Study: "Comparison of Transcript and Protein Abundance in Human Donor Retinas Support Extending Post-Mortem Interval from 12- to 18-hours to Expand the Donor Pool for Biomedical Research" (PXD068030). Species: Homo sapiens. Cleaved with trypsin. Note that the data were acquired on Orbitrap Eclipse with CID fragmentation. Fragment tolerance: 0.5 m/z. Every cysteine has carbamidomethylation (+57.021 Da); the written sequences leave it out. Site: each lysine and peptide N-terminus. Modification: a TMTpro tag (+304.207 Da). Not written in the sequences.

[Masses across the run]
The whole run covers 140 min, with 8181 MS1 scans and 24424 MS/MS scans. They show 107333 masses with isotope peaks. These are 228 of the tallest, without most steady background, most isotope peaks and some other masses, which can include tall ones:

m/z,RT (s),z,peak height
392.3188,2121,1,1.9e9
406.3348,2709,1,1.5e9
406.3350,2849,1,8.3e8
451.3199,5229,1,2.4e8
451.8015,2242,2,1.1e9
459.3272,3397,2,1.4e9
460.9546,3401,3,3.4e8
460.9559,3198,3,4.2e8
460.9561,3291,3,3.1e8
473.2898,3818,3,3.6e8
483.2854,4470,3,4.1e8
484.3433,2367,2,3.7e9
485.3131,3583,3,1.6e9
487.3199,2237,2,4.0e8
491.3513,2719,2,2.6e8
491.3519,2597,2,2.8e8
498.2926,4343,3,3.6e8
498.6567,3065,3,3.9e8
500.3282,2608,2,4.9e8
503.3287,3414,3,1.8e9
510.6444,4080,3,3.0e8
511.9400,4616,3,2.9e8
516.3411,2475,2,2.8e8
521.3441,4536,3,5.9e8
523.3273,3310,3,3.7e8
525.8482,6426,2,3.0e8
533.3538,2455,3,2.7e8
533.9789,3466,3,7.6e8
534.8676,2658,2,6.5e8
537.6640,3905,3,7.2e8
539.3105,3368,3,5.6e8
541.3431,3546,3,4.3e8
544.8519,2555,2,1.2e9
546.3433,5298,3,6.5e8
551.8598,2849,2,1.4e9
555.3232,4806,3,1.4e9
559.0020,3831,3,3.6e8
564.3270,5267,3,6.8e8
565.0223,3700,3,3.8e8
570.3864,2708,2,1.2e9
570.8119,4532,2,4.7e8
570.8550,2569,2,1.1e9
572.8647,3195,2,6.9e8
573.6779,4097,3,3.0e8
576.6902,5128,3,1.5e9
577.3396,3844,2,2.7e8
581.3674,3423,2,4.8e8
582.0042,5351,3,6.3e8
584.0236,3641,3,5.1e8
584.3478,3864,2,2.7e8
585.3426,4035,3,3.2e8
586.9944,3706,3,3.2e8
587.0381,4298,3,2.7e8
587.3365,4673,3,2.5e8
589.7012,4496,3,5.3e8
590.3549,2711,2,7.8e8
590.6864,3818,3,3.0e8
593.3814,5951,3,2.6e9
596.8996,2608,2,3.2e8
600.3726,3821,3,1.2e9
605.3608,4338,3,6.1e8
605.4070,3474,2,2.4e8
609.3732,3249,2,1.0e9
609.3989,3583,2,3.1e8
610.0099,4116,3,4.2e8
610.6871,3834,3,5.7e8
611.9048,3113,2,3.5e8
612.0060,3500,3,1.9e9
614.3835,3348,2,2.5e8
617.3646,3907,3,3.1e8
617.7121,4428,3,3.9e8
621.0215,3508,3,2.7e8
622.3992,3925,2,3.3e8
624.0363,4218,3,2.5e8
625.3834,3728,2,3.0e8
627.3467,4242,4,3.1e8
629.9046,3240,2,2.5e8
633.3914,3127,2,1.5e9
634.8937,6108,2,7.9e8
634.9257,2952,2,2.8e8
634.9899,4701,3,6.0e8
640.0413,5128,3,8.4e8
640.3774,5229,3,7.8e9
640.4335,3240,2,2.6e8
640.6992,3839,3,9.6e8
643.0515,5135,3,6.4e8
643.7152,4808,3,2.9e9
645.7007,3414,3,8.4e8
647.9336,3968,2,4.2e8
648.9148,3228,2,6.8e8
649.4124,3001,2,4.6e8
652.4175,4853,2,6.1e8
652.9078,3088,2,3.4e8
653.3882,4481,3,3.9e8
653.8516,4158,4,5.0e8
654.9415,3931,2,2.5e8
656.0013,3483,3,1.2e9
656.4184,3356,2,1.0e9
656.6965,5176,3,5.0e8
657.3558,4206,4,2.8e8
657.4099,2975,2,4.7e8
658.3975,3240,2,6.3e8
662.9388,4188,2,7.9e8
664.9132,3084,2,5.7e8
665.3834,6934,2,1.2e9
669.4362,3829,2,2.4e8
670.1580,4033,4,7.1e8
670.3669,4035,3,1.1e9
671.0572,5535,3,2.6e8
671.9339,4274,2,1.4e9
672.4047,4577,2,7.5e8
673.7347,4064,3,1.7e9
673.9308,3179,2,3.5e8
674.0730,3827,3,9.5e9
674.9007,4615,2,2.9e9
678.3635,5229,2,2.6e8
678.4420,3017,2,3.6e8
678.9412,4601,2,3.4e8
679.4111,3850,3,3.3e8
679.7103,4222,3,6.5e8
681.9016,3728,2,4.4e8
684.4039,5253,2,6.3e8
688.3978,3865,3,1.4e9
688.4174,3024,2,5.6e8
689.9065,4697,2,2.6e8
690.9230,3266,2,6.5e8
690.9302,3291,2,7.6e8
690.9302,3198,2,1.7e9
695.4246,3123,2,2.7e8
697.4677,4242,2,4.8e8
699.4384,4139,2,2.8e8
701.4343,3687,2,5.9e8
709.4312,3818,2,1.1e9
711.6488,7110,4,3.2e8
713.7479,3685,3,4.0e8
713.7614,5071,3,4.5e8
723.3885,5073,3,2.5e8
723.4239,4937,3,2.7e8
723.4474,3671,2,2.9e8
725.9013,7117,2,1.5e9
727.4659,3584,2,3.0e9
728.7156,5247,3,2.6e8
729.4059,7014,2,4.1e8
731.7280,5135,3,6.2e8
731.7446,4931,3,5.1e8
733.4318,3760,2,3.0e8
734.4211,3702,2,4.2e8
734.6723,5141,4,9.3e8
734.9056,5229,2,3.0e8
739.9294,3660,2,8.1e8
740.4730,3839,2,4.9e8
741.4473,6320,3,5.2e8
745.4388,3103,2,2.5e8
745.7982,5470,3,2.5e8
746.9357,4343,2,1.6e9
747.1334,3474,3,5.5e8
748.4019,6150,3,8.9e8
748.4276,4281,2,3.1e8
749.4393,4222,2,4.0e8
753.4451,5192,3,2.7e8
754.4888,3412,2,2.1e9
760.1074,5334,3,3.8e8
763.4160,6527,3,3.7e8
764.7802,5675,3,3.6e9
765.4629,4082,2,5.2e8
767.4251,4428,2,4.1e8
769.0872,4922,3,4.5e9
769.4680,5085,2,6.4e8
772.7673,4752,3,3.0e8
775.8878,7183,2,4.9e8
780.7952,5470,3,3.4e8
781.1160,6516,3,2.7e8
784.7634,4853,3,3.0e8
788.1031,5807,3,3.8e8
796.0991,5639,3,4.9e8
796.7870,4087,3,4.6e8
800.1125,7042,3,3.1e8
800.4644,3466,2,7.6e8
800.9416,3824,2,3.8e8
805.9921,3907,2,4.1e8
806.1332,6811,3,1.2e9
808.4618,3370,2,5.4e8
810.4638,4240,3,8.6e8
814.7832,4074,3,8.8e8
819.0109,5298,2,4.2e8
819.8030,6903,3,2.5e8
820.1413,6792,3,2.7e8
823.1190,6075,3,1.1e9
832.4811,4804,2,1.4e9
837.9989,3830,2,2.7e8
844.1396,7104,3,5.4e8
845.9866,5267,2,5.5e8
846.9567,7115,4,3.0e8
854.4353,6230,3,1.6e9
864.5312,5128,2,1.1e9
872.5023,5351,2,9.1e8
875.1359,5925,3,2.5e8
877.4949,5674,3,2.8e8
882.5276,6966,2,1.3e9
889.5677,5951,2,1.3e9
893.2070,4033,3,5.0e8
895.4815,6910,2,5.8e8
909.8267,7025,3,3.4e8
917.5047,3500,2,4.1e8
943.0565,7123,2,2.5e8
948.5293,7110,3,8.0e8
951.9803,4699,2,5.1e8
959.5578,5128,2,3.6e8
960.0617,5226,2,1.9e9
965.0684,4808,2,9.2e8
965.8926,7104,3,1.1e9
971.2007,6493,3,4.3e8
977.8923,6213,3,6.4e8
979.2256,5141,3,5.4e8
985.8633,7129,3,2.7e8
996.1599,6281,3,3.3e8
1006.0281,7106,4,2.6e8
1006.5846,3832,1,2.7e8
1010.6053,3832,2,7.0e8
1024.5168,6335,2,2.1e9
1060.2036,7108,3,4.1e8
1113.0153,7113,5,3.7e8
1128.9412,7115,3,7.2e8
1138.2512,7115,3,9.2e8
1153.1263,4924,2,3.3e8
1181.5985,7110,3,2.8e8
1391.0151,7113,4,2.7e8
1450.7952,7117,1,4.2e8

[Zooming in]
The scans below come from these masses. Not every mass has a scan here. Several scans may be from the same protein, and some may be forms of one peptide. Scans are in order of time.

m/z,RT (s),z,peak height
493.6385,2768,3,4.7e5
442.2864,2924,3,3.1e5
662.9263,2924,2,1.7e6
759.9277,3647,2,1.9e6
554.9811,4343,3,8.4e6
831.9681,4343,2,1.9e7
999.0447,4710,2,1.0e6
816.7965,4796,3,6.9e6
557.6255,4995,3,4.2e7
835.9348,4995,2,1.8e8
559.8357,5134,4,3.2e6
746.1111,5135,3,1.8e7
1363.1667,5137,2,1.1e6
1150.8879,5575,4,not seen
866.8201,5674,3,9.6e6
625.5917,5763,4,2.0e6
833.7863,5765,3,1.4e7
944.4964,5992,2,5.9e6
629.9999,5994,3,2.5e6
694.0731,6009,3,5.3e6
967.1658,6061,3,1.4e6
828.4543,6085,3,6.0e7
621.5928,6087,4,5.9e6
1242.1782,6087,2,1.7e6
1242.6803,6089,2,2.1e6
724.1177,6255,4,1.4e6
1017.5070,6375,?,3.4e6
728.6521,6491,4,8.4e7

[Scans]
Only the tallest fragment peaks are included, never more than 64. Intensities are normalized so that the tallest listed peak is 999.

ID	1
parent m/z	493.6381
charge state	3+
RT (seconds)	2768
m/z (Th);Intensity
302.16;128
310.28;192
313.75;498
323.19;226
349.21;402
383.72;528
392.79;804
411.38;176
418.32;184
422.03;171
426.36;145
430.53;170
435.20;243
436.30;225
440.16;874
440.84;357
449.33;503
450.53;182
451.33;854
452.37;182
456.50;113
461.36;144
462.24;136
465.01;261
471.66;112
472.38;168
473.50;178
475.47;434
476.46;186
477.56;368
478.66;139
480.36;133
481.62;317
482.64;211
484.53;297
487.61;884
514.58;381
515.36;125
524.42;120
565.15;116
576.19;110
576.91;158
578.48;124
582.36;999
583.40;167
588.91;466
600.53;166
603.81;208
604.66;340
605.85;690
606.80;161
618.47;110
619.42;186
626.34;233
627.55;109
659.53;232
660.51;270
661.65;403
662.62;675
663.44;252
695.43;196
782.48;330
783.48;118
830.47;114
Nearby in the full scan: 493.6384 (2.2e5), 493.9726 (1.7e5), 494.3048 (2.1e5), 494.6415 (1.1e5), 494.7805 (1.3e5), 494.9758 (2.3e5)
Annotated peaks: 313.75 -> b3++; 349.21 -> b4++; 392.79 -> b5++; 418.32 -> b1+; 449.33 -> b6++; 451.33 -> y1+; 452.37 -> y1+ isotope; 461.36 -> a2+; 487.61 -> precursor-H2O+++; 582.36 -> y2+; 583.40 -> y2+ isotope; 626.34 -> b3+; 695.43 -> y3+; 782.48 -> y4+; 783.48 -> y4+ isotope
Possible sequences:
1. LAHASIMK	secure

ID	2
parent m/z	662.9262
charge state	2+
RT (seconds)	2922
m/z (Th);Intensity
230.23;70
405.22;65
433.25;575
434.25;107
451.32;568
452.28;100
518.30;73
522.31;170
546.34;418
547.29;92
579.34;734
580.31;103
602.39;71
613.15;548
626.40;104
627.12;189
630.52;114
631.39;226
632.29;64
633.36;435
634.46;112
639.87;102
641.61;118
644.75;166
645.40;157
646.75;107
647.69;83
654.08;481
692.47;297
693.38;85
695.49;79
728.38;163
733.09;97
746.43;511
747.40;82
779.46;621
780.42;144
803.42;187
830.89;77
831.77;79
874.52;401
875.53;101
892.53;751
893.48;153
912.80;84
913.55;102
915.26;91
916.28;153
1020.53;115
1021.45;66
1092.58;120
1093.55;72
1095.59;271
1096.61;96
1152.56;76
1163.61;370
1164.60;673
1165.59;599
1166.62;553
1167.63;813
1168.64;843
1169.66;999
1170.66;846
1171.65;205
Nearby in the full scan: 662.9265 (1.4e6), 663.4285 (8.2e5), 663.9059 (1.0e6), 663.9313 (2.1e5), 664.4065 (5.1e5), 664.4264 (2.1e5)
Annotated peaks: 405.22 -> a1+; 433.25 -> b1+; 451.32 -> y1+; 452.28 -> y1+ isotope; 518.30 -> a2+; 522.31 -> y2+; 546.34 -> b2+; 547.29 -> b2+ isotope; 579.34 -> y3+; 580.31 -> y3+ isotope; 633.36 -> b3+; 634.46 -> b3+ isotope; 654.08 -> precursor-H2O++; 692.47 -> y4+; 693.38 -> y4+ isotope; 728.38 -> b4-H2O+; 746.43 -> b4+; 747.40 -> b4+ isotope; 779.46 -> y5+; 780.42 -> y5+ isotope; 803.42 -> b5+; 874.52 -> b6+; 892.53 -> y6+; 893.48 -> y6+ isotope
Possible sequences:
1. QLSLGAK	secure

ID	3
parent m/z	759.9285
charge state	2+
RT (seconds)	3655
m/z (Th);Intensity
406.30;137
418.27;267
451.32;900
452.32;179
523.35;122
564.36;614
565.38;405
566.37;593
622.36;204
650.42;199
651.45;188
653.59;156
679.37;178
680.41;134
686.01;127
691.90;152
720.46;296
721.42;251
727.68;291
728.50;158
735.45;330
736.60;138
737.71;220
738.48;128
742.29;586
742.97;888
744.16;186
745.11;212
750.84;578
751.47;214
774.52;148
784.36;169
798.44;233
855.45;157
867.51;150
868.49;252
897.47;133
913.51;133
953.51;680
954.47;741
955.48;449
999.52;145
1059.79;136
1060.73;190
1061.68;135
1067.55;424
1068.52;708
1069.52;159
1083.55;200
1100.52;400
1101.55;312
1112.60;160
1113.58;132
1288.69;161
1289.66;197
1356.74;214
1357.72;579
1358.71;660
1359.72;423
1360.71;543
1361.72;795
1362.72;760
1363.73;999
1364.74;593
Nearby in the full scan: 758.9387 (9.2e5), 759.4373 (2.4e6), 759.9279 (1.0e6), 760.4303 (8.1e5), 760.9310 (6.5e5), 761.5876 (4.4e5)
Annotated peaks: 418.27 -> b1+; 451.32 -> y1+; 452.32 -> y1+ isotope; 564.36 -> y2+; 622.36 -> b3+; 679.37 -> b4+; 750.84 -> precursor-H2O++; 798.44 -> a5+; 897.47 -> y5+; 954.47 -> y6+; 1068.52 -> b7+; 1069.52 -> b7+ isotope; 1083.55 -> y7-H2O+; 1101.55 -> y7+
Possible sequences:
1. LM(+15.99)GGM(+15.99)EIK	secure

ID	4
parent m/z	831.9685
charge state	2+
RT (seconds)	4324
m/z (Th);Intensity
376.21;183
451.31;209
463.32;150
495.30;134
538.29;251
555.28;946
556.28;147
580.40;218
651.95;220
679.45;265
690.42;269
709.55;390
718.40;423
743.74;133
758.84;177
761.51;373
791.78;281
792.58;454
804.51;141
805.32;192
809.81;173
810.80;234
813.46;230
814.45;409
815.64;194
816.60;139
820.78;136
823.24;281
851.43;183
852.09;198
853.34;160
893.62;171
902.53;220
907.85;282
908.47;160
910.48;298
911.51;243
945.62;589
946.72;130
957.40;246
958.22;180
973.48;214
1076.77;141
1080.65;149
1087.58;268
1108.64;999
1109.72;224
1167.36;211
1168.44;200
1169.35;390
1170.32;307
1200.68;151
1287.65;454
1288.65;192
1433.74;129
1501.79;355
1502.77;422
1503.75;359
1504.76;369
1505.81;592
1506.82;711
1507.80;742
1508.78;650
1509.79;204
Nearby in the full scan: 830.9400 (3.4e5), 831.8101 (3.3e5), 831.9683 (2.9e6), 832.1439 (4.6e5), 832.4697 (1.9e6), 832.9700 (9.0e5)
Annotated peaks: 376.21 -> b1+; 463.32 -> b2+; 538.29 -> y4-NH3+; 555.28 -> y4+; 556.28 -> y4+ isotope; 690.42 -> b4+; 718.40 -> y5+; 761.51 -> b5+; 804.51 -> a6+; 813.46 -> y6-H2O+; 814.45 -> b6-H2O+ or y6-NH3+; 823.24 -> precursor-H2O++; 902.53 -> y7+; 945.62 -> b7+; 946.72 -> b7+ isotope; 973.48 -> y8+; 1080.65 -> a8+; 1087.58 -> y9+; 1108.64 -> b8+; 1109.72 -> b8+ isotope; 1200.68 -> y10+; 1287.65 -> y11+; 1288.65 -> y11+ isotope
Possible sequences:
1. ASLNAALYPPWR	secure

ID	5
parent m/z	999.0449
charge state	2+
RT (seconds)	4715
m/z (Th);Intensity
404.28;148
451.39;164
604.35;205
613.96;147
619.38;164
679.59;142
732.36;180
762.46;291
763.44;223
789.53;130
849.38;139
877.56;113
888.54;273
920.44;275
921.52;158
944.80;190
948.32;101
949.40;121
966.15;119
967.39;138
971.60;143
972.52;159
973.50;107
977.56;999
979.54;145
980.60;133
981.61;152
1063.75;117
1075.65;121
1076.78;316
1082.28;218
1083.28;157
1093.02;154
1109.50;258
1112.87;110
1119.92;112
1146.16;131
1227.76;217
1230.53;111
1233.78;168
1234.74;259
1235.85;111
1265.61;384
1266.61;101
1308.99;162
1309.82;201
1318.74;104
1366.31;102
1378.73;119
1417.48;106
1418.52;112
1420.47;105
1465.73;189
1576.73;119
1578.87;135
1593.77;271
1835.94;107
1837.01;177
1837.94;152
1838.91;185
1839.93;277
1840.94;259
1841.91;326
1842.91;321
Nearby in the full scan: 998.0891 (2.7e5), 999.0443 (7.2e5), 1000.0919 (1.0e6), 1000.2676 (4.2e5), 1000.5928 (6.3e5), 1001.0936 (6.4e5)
Annotated peaks: 404.28 -> b1+; 619.38 -> b3+; 732.36 -> b4+; 789.53 -> b5+; 849.38 -> y7+; 888.54 -> b6+; 1109.50 -> y9+; 1265.61 -> y11+; 1266.61 -> y11+ isotope; 1378.73 -> y12+; 1465.73 -> y13+; 1576.73 -> y14-NH3+; 1593.77 -> y14+
Possible sequences:
1. VQSLGVLFCQGEVTR	secure

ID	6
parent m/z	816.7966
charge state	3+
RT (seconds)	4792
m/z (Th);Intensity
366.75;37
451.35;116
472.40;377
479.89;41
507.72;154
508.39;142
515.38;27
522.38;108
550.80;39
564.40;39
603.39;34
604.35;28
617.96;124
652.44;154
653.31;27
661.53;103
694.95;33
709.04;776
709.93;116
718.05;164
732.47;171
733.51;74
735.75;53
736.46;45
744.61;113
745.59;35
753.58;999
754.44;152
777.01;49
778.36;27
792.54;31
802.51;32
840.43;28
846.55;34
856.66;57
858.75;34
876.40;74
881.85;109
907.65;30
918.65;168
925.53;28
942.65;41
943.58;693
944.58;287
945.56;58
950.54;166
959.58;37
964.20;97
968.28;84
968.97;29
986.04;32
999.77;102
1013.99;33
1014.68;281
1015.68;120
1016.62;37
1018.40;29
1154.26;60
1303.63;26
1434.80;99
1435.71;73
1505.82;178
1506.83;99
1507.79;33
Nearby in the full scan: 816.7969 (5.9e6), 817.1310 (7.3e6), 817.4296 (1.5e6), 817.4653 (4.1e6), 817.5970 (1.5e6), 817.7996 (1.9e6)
Annotated peaks: 366.75 -> y4++; 451.35 -> y1+; 472.40 -> y6++; 515.38 -> b2-NH3+; 522.38 -> y2+; 564.40 -> y8++; 603.39 -> b3+; 617.96 -> b8++; 652.44 -> b9-H2O++; 661.53 -> b9++; 709.04 -> b10-H2O++; 718.05 -> b10++; 732.47 -> y4+; 733.51 -> y4+ isotope; 736.46 -> y11++; 744.61 -> b11-H2O++; 753.58 -> b11++; 846.55 -> y5+; 876.40 -> b5+; 907.65 -> b14++; 925.53 -> y6-H2O+; 943.58 -> y6+; 944.58 -> y6+ isotope; 964.20 -> b15++; 999.77 -> b16++; 1014.68 -> y7+; 1303.63 -> b9-H2O+; 1434.80 -> b10+; 1435.71 -> b10+ isotope; 1505.82 -> b11+; 1506.83 -> b11+ isotope
Possible sequences:
1. NLASWTQESIAPNPLAK	secure

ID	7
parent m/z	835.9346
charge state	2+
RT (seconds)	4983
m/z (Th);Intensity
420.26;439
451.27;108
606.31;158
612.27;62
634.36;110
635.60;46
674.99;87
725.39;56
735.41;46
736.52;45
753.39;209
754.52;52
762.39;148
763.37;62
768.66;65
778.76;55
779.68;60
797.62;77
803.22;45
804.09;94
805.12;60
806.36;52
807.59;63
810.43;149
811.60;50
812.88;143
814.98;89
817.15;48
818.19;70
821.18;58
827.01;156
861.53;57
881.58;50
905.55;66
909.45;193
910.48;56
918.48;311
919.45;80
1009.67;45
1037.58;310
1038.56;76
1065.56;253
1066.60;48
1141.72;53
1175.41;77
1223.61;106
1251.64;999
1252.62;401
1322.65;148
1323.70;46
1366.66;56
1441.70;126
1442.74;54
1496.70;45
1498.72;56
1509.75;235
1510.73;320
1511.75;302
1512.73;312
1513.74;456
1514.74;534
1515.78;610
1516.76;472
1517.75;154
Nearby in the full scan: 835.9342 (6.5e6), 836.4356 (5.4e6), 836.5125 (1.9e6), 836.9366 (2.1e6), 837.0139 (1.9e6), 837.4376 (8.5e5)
Annotated peaks: 420.26 -> b1+; 606.31 -> b2+; 634.36 -> y5+; 725.39 -> a3+; 735.41 -> b3-H2O+; 753.39 -> b3+; 754.52 -> b3+ isotope; 762.39 -> y6+; 763.37 -> y6+ isotope; 810.43 -> b4+; 811.60 -> b4+ isotope; 827.01 -> precursor-H2O++; 861.53 -> y7+; 881.58 -> a5+; 909.45 -> b5+; 910.48 -> b5+ isotope; 918.48 -> y8+; 919.45 -> y8+ isotope; 1037.58 -> b6+; 1038.56 -> b6+ isotope; 1065.56 -> y9+; 1066.60 -> y9+ isotope; 1223.61 -> b7+; 1251.64 -> y10+; 1252.62 -> y10+ isotope; 1322.65 -> b8+; 1323.70 -> b8+ isotope; 1496.70 -> b10+
Possible sequences:
1. DWFGVQWVSSR	secure

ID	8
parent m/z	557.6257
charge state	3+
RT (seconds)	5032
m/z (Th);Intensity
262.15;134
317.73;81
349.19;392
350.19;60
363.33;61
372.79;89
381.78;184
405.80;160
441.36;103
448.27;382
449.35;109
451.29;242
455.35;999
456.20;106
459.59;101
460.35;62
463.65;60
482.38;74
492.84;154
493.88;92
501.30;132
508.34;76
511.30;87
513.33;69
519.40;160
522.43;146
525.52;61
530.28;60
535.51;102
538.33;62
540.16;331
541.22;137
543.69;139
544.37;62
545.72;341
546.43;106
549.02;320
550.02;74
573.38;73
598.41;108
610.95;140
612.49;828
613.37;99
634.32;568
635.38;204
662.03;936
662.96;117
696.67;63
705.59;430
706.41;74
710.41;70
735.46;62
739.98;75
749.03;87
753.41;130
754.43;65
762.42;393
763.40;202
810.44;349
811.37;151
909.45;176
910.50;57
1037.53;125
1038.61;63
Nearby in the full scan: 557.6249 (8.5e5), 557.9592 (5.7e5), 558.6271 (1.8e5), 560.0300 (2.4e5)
Same neutral mass as scan 7, in a different charge state. The peaks in common include scan 7's b3+, b4+, b5+, b6+, y5+ and y6+.
Annotated peaks: 262.15 -> y2+; 317.73 -> y5++; 349.19 -> y3+; 350.19 -> y3+ isotope; 372.79 -> y6-H2O++; 381.78 -> y6++; 448.27 -> y4+; 449.35 -> y4+ isotope; 455.35 -> b5++; 519.40 -> b6++; 612.49 -> b7++; 634.32 -> y5+; 635.38 -> y5+ isotope; 662.03 -> b8++; 705.59 -> b9++; 735.46 -> b3-H2O+; 739.98 -> b10-H2O++; 749.03 -> b10++; 753.41 -> b3+; 754.43 -> b3+ isotope; 762.42 -> y6+; 763.40 -> y6+ isotope; 810.44 -> b4+; 811.37 -> b4+ isotope; 909.45 -> b5+; 910.50 -> b5+ isotope; 1037.53 -> b6+; 1038.61 -> b6+ isotope
Possible sequences:
1. DWFGVQWVSSR	secure

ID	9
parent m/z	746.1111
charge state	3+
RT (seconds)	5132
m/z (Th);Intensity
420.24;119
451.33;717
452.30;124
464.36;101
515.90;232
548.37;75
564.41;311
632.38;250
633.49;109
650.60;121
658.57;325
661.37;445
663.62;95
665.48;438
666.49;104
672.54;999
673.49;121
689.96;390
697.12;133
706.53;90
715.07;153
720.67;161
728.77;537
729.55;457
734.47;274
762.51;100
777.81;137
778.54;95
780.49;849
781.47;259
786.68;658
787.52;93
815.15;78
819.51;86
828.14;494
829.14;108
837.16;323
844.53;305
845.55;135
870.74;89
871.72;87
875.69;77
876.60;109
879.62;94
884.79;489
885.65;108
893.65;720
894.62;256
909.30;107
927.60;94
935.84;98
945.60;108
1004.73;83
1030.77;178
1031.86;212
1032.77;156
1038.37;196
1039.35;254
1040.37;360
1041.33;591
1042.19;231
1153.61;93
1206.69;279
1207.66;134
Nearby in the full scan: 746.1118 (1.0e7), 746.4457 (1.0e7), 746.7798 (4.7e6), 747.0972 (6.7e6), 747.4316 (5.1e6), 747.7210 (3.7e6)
Annotated peaks: 420.24 -> b1+; 451.33 -> y1+; 452.30 -> y1+ isotope; 515.90 -> y6++; 564.41 -> y2+; 632.38 -> b3+; 633.49 -> b3+ isotope; 665.48 -> y3+; 666.49 -> y3+ isotope; 672.54 -> b9++; 697.12 -> y9++; 728.77 -> b10++; 762.51 -> y4-H2O+; 780.49 -> y4+; 781.47 -> y4+ isotope; 786.68 -> b11++; 828.14 -> b12-H2O++; 837.16 -> b12++; 844.53 -> b5+; 845.55 -> b5+ isotope; 875.69 -> y5-H2O+; 893.65 -> y5+ or b13++; 909.30 -> y13++; 927.60 -> b6-H2O+; 945.60 -> b6+; 1030.77 -> y6+; 1206.69 -> b8+; 1207.66 -> b8+ isotope
Possible sequences:
1. DVLLVTFNHLDTIK	secure

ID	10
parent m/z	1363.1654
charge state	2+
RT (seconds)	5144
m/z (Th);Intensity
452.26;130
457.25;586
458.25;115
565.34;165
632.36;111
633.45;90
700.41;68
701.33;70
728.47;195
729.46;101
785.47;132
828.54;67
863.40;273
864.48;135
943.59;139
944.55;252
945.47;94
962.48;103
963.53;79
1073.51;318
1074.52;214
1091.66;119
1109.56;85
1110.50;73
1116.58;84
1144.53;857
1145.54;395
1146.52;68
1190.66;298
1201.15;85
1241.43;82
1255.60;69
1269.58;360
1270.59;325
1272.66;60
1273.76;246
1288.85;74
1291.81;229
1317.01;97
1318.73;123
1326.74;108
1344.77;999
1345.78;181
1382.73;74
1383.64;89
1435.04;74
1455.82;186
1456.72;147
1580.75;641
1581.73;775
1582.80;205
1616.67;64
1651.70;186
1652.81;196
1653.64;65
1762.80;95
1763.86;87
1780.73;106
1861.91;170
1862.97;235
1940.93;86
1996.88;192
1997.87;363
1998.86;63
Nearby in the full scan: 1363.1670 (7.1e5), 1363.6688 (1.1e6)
Annotated peaks: 452.26 -> b1+; 457.25 -> y4+; 458.25 -> y4+ isotope; 565.34 -> b2+; 728.47 -> b3+; 729.46 -> b3+ isotope; 785.47 -> b4+; 863.40 -> y7+; 864.48 -> y7+ isotope; 944.55 -> y8-H2O+; 962.48 -> y8+; 963.53 -> y8+ isotope; 1074.52 -> b6+; 1109.56 -> y9+; 1110.50 -> y9+ isotope; 1269.58 -> y10+; 1270.59 -> y10+ isotope; 1326.74 -> b9-NH3+; 1382.73 -> y11+; 1580.75 -> y13+; 1581.73 -> y13+ isotope; 1616.67 -> b11+; 1651.70 -> y14+; 1652.81 -> y14+ isotope; 1762.80 -> y15-H2O+; 1780.73 -> y15+; 1862.97 -> b13+; 1940.93 -> y16+; 1997.87 -> y17+; 1998.86 -> y17+ isotope
Possible sequences:
1. FLYGCQ(+0.98)APTICFVYQDPQGR	uncertain
2. FLYGCQAPTICFVYQDPQGR via the M+1 peak	outside chance
Either deamidation, or the instrument picked a heavier isotope.

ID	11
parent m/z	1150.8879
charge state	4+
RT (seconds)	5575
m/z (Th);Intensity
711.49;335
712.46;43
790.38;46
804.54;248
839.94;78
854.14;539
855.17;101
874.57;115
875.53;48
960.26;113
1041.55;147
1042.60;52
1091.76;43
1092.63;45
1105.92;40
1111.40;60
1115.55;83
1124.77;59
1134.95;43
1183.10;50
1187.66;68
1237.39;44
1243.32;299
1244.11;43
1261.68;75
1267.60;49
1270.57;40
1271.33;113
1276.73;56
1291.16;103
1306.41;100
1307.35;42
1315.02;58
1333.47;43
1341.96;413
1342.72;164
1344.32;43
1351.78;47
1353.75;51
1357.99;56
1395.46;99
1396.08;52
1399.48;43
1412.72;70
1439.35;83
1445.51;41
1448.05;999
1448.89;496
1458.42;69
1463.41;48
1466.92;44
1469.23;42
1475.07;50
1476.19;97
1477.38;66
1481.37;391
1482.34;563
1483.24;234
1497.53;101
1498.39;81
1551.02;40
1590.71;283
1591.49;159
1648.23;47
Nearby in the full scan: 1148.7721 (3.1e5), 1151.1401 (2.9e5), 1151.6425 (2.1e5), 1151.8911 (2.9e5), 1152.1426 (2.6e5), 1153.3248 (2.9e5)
Annotated peaks: 711.49 -> b7++; 804.54 -> b8++; 854.14 -> b9++; 874.57 -> b5+; 875.53 -> b5+ isotope; 1041.55 -> y10+; 1042.60 -> y10+ isotope; 1091.76 -> y20++; 1267.60 -> y12-NH3+; 1306.41 -> y25++; 1341.96 -> y26++; 1395.46 -> y36+++; 1399.48 -> y27++; 1448.05 -> y28++; 1476.19 -> b36+++; 1497.53 -> y29++; 1590.71 -> y30++
Possible sequences:
1. LIEVDKDWVPDAAGTSLYVRPVLIGNEPSLGVSQPTR	probable

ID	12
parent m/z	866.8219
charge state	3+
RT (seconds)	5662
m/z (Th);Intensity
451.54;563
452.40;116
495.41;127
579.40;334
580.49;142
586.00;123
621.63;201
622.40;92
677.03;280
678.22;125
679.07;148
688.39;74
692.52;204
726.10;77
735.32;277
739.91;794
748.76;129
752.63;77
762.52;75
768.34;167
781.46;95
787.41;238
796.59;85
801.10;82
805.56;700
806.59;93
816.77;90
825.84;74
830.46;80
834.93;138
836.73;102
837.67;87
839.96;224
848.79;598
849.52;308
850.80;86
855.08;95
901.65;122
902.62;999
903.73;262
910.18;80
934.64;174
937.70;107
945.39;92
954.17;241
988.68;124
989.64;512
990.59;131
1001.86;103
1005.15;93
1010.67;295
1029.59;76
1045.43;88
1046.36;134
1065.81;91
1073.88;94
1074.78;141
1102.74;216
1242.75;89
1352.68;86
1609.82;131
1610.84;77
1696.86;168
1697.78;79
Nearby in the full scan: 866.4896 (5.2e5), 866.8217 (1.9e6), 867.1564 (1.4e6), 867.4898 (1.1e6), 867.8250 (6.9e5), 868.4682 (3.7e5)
Annotated peaks: 495.41 -> y6++; 579.40 -> y2+; 580.49 -> y2+ isotope; 677.03 -> b9++; 692.52 -> y3+; 739.91 -> b11-H2O++; 748.76 -> b11++; 796.59 -> b12-H2O++; 805.56 -> y4+; 806.59 -> y4+ isotope; 839.96 -> b13-H2O++; 848.79 -> b13++; 902.62 -> y5+; 903.73 -> y5+ isotope; 934.64 -> b6+; 954.17 -> b15++; 989.64 -> y6+; 990.59 -> y6+ isotope; 1010.67 -> b16++; 1065.81 -> b17-H2O++; 1074.78 -> b17++; 1102.74 -> y7+; 1352.68 -> b9+; 1609.82 -> b12+; 1610.84 -> b12+ isotope; 1696.86 -> b13+; 1697.78 -> b13+ isotope
Possible sequences:
1. ALAQVFCEESGLSPLLQK	secure

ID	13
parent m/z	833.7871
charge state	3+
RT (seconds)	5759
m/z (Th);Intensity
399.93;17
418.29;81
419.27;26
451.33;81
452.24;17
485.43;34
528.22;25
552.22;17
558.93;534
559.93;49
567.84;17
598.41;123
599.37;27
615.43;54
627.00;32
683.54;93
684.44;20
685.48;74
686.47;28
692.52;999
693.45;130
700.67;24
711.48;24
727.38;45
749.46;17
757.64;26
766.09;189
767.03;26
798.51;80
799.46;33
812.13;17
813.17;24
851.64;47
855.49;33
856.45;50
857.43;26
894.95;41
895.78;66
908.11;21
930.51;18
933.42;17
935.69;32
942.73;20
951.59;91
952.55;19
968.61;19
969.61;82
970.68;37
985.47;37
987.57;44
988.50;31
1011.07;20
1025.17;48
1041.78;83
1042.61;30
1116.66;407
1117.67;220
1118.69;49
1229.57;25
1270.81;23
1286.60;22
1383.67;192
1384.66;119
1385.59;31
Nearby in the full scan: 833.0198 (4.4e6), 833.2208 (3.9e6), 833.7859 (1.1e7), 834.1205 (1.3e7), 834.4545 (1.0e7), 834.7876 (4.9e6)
Annotated peaks: 418.29 -> b1+; 419.27 -> b1+ isotope; 451.33 -> y1+; 452.24 -> y1+ isotope; 558.93 -> b8++; 598.41 -> y2+; 599.37 -> y2+ isotope; 615.43 -> y7++; 627.00 -> b10-H2O++; 683.54 -> y9-H2O++; 685.48 -> b4+; 686.47 -> b4+ isotope; 692.52 -> y9++; 727.38 -> y3+; 766.09 -> y10++; 798.51 -> b5+; 799.46 -> b5+ isotope; 851.64 -> y12++; 855.49 -> b6+; 856.45 -> y4+; 857.43 -> y4+ isotope; 908.11 -> y13++; 951.59 -> b7-H2O+ or b15++; 969.61 -> b7+; 970.68 -> b7+ isotope; 985.47 -> y5+; 1025.17 -> b16++; 1041.78 -> y16++; 1116.66 -> b8+; 1117.67 -> b8+ isotope; 1229.57 -> y7+; 1270.81 -> b10+; 1286.60 -> y8+; 1383.67 -> y9+; 1384.66 -> y9+ isotope
Possible sequences:
1. LPGLLGNFPGPFEEEM(+15.99)K	secure

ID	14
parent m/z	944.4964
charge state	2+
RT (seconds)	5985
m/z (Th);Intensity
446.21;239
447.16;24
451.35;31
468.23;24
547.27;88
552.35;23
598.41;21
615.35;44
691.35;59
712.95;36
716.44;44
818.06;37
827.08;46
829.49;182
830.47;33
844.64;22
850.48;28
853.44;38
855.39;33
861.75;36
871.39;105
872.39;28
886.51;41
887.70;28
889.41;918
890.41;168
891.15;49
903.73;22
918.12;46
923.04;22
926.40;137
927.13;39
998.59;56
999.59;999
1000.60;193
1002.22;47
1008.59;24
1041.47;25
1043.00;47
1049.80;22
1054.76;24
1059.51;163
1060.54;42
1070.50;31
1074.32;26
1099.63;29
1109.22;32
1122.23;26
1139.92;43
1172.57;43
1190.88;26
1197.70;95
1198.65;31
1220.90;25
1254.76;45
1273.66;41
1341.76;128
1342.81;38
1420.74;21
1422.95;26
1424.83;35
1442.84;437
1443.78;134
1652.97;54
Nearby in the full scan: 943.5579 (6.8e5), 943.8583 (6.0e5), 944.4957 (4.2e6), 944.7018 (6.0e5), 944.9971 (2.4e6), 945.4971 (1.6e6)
Annotated peaks: 446.21 -> y4+; 447.16 -> y4+ isotope; 468.23 -> b1+; 547.27 -> y5+; 615.35 -> b2+; 691.35 -> y7+; 716.44 -> b3+; 829.49 -> b4+; 830.47 -> b4+ isotope; 871.39 -> y9-H2O+; 872.39 -> y9-H2O+ isotope; 886.51 -> b5+; 887.70 -> b5+ isotope; 889.41 -> y9+; 890.41 -> y9+ isotope; 999.59 -> b6+; 1000.60 -> b6+ isotope; 1041.47 -> y11-H2O+; 1059.51 -> y11+; 1060.54 -> y11+ isotope; 1172.57 -> y12+; 1197.70 -> b8+; 1198.65 -> b8+ isotope; 1254.76 -> b9+; 1273.66 -> y13+; 1341.76 -> b10+; 1342.81 -> b10+ isotope; 1420.74 -> y14+; 1424.83 -> b11-H2O+; 1442.84 -> b11+; 1443.78 -> b11+ isotope; 1652.97 -> b13+
Possible sequences:
1. YFTLGLPTGSTPLGC	secure

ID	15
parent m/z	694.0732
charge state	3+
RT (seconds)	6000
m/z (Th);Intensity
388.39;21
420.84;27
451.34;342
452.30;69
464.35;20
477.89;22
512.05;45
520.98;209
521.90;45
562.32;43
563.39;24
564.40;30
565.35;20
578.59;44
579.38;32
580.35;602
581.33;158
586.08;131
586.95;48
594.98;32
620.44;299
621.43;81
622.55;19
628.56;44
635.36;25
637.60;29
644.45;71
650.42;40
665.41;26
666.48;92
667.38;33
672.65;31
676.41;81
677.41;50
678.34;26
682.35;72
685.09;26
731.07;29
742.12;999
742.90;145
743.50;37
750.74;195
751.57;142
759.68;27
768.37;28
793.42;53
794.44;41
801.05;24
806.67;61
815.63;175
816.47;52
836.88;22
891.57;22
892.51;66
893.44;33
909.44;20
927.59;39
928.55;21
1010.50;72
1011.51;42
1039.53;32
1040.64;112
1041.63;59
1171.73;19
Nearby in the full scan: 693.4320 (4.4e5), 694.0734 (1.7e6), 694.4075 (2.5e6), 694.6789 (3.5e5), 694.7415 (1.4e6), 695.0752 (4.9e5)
Annotated peaks: 451.34 -> y1+; 452.30 -> y1+ isotope; 520.98 -> y6++ or b7++; 562.32 -> y2-H2O+; 580.35 -> y2+; 581.33 -> y2+ isotope; 620.44 -> b3+; 621.43 -> b3+ isotope; 676.41 -> y3-NH3+; 731.07 -> y10++; 742.12 -> b11-H2O++; 750.74 -> b11++; 815.63 -> b12++; 891.57 -> y5-H2O+; 892.51 -> y5-NH3+; 893.44 -> y5-NH3+ isotope; 909.44 -> y5+; 927.59 -> b6+; 928.55 -> b6+ isotope; 1040.64 -> b7+ or y6+; 1171.73 -> b8+
Possible sequences:
1. MAIPPLIMDTLEK	secure

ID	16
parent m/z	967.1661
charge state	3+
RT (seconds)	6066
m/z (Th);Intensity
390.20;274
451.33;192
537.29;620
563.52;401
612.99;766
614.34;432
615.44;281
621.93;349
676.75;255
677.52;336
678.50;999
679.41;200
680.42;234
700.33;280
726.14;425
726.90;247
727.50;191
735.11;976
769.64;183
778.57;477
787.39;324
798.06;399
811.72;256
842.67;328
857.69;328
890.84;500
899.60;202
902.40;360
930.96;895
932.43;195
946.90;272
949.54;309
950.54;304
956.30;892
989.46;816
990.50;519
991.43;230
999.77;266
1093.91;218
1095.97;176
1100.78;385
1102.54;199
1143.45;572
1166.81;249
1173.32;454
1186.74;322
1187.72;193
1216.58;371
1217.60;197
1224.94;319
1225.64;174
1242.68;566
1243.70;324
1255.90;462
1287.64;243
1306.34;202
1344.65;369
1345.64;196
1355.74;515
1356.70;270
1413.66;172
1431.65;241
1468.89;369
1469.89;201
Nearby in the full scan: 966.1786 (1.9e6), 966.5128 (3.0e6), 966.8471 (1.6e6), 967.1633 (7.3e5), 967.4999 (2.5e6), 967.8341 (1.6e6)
Annotated peaks: 390.20 -> y3+; 537.29 -> y4+; 680.42 -> b3+; 700.33 -> y5+; 769.64 -> b11-H2O++; 778.57 -> b11++; 787.39 -> y6+; 798.06 -> b12-H2O++; 842.67 -> b13++; 899.60 -> b14++; 902.40 -> y7+; 956.30 -> b15++; 989.46 -> y8+; 990.50 -> y8+ isotope; 999.77 -> b16++; 1100.78 -> b18++; 1102.54 -> y9+; 1173.32 -> b19-H2O++; 1216.58 -> y10+; 1217.60 -> y10+ isotope; 1225.64 -> b8-NH3+; 1242.68 -> b8+; 1243.70 -> b8+ isotope; 1255.90 -> b20++; 1287.64 -> y11+; 1306.34 -> b21++; 1344.65 -> y12+; 1345.64 -> y12+ isotope; 1355.74 -> b9+; 1356.70 -> b9+ isotope; 1413.66 -> y13-H2O+; 1431.65 -> y13+; 1468.89 -> b10+; 1469.89 -> b10+ isotope
Possible sequences:
1. VYLFDNSVILSGANLSDSYFTNR	secure

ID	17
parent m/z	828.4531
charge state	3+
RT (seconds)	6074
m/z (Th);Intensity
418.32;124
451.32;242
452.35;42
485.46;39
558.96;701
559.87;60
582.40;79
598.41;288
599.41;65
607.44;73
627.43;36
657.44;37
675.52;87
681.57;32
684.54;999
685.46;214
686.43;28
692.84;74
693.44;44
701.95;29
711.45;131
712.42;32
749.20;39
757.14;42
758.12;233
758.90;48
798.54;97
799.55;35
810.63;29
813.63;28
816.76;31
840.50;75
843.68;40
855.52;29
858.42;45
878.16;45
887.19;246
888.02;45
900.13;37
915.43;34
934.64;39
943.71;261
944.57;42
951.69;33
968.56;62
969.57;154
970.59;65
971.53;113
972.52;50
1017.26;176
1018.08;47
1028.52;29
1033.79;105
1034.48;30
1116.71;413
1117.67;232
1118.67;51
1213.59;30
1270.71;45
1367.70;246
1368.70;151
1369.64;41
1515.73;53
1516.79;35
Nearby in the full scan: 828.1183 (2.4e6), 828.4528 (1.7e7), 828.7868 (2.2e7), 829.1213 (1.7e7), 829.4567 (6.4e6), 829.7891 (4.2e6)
Against scan 13, the neutral mass is about 16.00 Da lighter. The peaks in common include scan 13's b1+, b5+, b6+, b8++ and y1+. Moved by the same mass, divided by the ion's charge: scan 13's b16++ to 1017.26, y2+ to 582.40, y3+ to 711.45, y4+ to 840.50, y7+ to 1213.59.
Annotated peaks: 418.32 -> b1+; 451.32 -> y1+; 452.35 -> y1+ isotope; 558.96 -> b8++; 582.40 -> y2+; 598.41 -> b9-H2O++; 657.44 -> a4+; 675.52 -> b11-H2O++ or y9-H2O++; 684.54 -> y9++ or b11++; 693.44 -> y3-H2O+; 711.45 -> y3+; 712.42 -> y3+ isotope; 758.12 -> b12++ or y10++; 798.54 -> b5+; 799.55 -> b5+ isotope; 840.50 -> y4+; 843.68 -> y12++; 855.52 -> b6+; 887.19 -> b14++; 900.13 -> y13++; 969.57 -> y5+ or b7+; 1017.26 -> b16++; 1033.79 -> y16++; 1116.71 -> b8+ or y6+; 1213.59 -> y7+; 1367.70 -> y9+; 1368.70 -> y9+ isotope
Possible sequences:
1. LPGLLGNFPGPFEEEMK	secure

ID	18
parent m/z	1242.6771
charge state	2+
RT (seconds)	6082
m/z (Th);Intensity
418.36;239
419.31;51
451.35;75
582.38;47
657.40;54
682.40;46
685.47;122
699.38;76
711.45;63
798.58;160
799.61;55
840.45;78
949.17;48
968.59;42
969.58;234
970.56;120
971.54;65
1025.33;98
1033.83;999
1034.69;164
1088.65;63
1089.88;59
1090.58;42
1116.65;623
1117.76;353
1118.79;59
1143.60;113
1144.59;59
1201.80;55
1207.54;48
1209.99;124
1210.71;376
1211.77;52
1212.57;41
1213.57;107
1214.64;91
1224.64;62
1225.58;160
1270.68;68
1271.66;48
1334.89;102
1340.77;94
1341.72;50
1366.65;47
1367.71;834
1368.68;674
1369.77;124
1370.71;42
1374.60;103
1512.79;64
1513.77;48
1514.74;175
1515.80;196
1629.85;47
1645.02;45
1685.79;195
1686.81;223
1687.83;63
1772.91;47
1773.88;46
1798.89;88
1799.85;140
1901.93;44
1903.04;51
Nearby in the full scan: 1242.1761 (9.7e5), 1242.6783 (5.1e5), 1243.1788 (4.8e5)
Compared with scan 17, the neutral mass is about 1.00 Da heavier. Recurring here: scan 17's b5+, y1+, y2+, y3+, y4+, y7+, y9+ and y16++.
Annotated peaks: 418.36 -> b1+; 419.31 -> b1+ isotope; 451.35 -> y1+; 582.38 -> y2+; 657.40 -> a4+; 685.47 -> b4+; 711.45 -> y3+; 798.58 -> b5+; 799.61 -> b5+ isotope; 840.45 -> y4+; 969.58 -> y5+; 970.56 -> b7+; 971.54 -> b7+ isotope; 1025.33 -> y16-H2O++; 1033.83 -> y16++; 1116.65 -> y6+; 1213.57 -> y7+; 1270.68 -> y8+; 1340.77 -> a11+; 1367.71 -> y9+; 1368.68 -> y9+ isotope; 1514.74 -> y10+; 1515.80 -> b12+; 1629.85 -> y11+; 1645.02 -> b13+; 1686.81 -> y12+; 1687.83 -> y12+ isotope; 1799.85 -> y13+
Possible sequences:
1. LPGLLGN(+0.98)FPGPFEEEMK	probable

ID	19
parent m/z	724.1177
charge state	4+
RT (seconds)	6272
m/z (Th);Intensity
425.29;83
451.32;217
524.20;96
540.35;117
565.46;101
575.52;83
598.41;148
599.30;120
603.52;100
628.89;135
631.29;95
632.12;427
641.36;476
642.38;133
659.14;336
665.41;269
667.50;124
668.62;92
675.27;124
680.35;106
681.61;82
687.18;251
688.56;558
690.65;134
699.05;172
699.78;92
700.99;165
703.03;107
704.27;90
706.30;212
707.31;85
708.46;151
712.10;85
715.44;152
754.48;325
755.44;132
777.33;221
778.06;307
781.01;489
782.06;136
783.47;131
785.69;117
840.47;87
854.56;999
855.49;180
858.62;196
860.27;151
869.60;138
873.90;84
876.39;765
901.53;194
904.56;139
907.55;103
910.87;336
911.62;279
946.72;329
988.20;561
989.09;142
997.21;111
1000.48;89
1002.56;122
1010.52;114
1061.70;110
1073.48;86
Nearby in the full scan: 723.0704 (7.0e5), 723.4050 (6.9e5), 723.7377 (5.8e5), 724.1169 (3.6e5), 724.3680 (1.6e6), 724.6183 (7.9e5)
Annotated peaks: 425.29 -> y3+; 540.35 -> y4+; 641.36 -> y5+; 642.38 -> y5+ isotope; 667.50 -> y11++; 754.48 -> y6+; 755.44 -> y6+ isotope; 781.01 -> b10++; 854.56 -> b11++; 873.90 -> y14++; 901.53 -> y7+; 910.87 -> b12++; 946.72 -> b13++; 988.20 -> b14-H2O++; 997.21 -> b14++; 1002.56 -> y8+; 1010.52 -> b6+; 1073.48 -> y9+
Possible sequences:
1. LQEGYDHSYYFIATFITDHIR	secure

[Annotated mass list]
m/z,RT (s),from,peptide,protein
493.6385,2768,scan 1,LAHASIMK,OSCP1
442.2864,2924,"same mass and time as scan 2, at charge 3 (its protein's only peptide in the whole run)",QLSLGAK,TMPPE (rests on one peptide)
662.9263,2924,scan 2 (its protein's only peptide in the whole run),QLSLGAK,TMPPE (rests on one peptide)
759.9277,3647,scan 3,LM(+15.99)GGM(+15.99)EIK,OSCP1
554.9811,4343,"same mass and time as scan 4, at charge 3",ASLNAALYPPWR,ROM1
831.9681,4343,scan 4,ASLNAALYPPWR,ROM1
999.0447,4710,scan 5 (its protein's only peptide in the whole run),VQSLGVLFCQGEVTR,FOXRED1 (rests on one peptide)
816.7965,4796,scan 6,NLASWTQESIAPNPLAK,OSCP1
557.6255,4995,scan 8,DWFGVQWVSSR,ROM1
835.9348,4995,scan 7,DWFGVQWVSSR,ROM1
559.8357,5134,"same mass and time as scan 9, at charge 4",DVLLVTFNHLDTIK,OSCP1
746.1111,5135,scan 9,DVLLVTFNHLDTIK,OSCP1
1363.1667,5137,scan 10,FLYGCQ(+0.98)APTICFVYQDPQGR (uncertain),DDB1
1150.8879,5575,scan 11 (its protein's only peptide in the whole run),LIEVDKDWVPDAAGTSLYVRPVLIGNEPSLGVSQPTR,BCAT2 (rests on one peptide)
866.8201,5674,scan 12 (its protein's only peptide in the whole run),ALAQVFCEESGLSPLLQK,SCFD2 (rests on one peptide)
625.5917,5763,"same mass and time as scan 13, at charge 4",LPGLLGNFPGPFEEEM(+15.99)K,ASAH1
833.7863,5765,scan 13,LPGLLGNFPGPFEEEM(+15.99)K,ASAH1
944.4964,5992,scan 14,YFTLGLPTGSTPLGC,GNPDA1 (or a close relative)
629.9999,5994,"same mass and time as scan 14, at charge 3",YFTLGLPTGSTPLGC,GNPDA1 (or a close relative)
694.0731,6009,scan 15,MAIPPLIMDTLEK,SFXN3
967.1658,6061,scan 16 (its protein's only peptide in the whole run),VYLFDNSVILSGANLSDSYFTNR,PGS1 (rests on one peptide)
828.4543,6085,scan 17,LPGLLGNFPGPFEEEMK,ASAH1
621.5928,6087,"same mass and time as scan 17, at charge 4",LPGLLGNFPGPFEEEMK,ASAH1
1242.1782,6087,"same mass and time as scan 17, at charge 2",LPGLLGNFPGPFEEEMK,ASAH1
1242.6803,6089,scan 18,LPGLLGN(+0.98)FPGPFEEEMK,ASAH1
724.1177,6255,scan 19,LQEGYDHSYYFIATFITDHIR,ESD
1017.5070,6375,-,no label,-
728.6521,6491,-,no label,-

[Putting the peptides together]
- Scans 1, 3, 6 and 9: 4 peptides of Protein OSCP1 (OSCP1, Q8WVF1). These scans cover residues 84-91, 120-133, 277-293 and 302-309 of its 389 residues.
- Scans 4, 7 and 8: 2 peptides of Rod outer segment membrane protein 1 (ROM1, Q03395). These scans cover residues 86-97 and 176-186 of its 351 residues.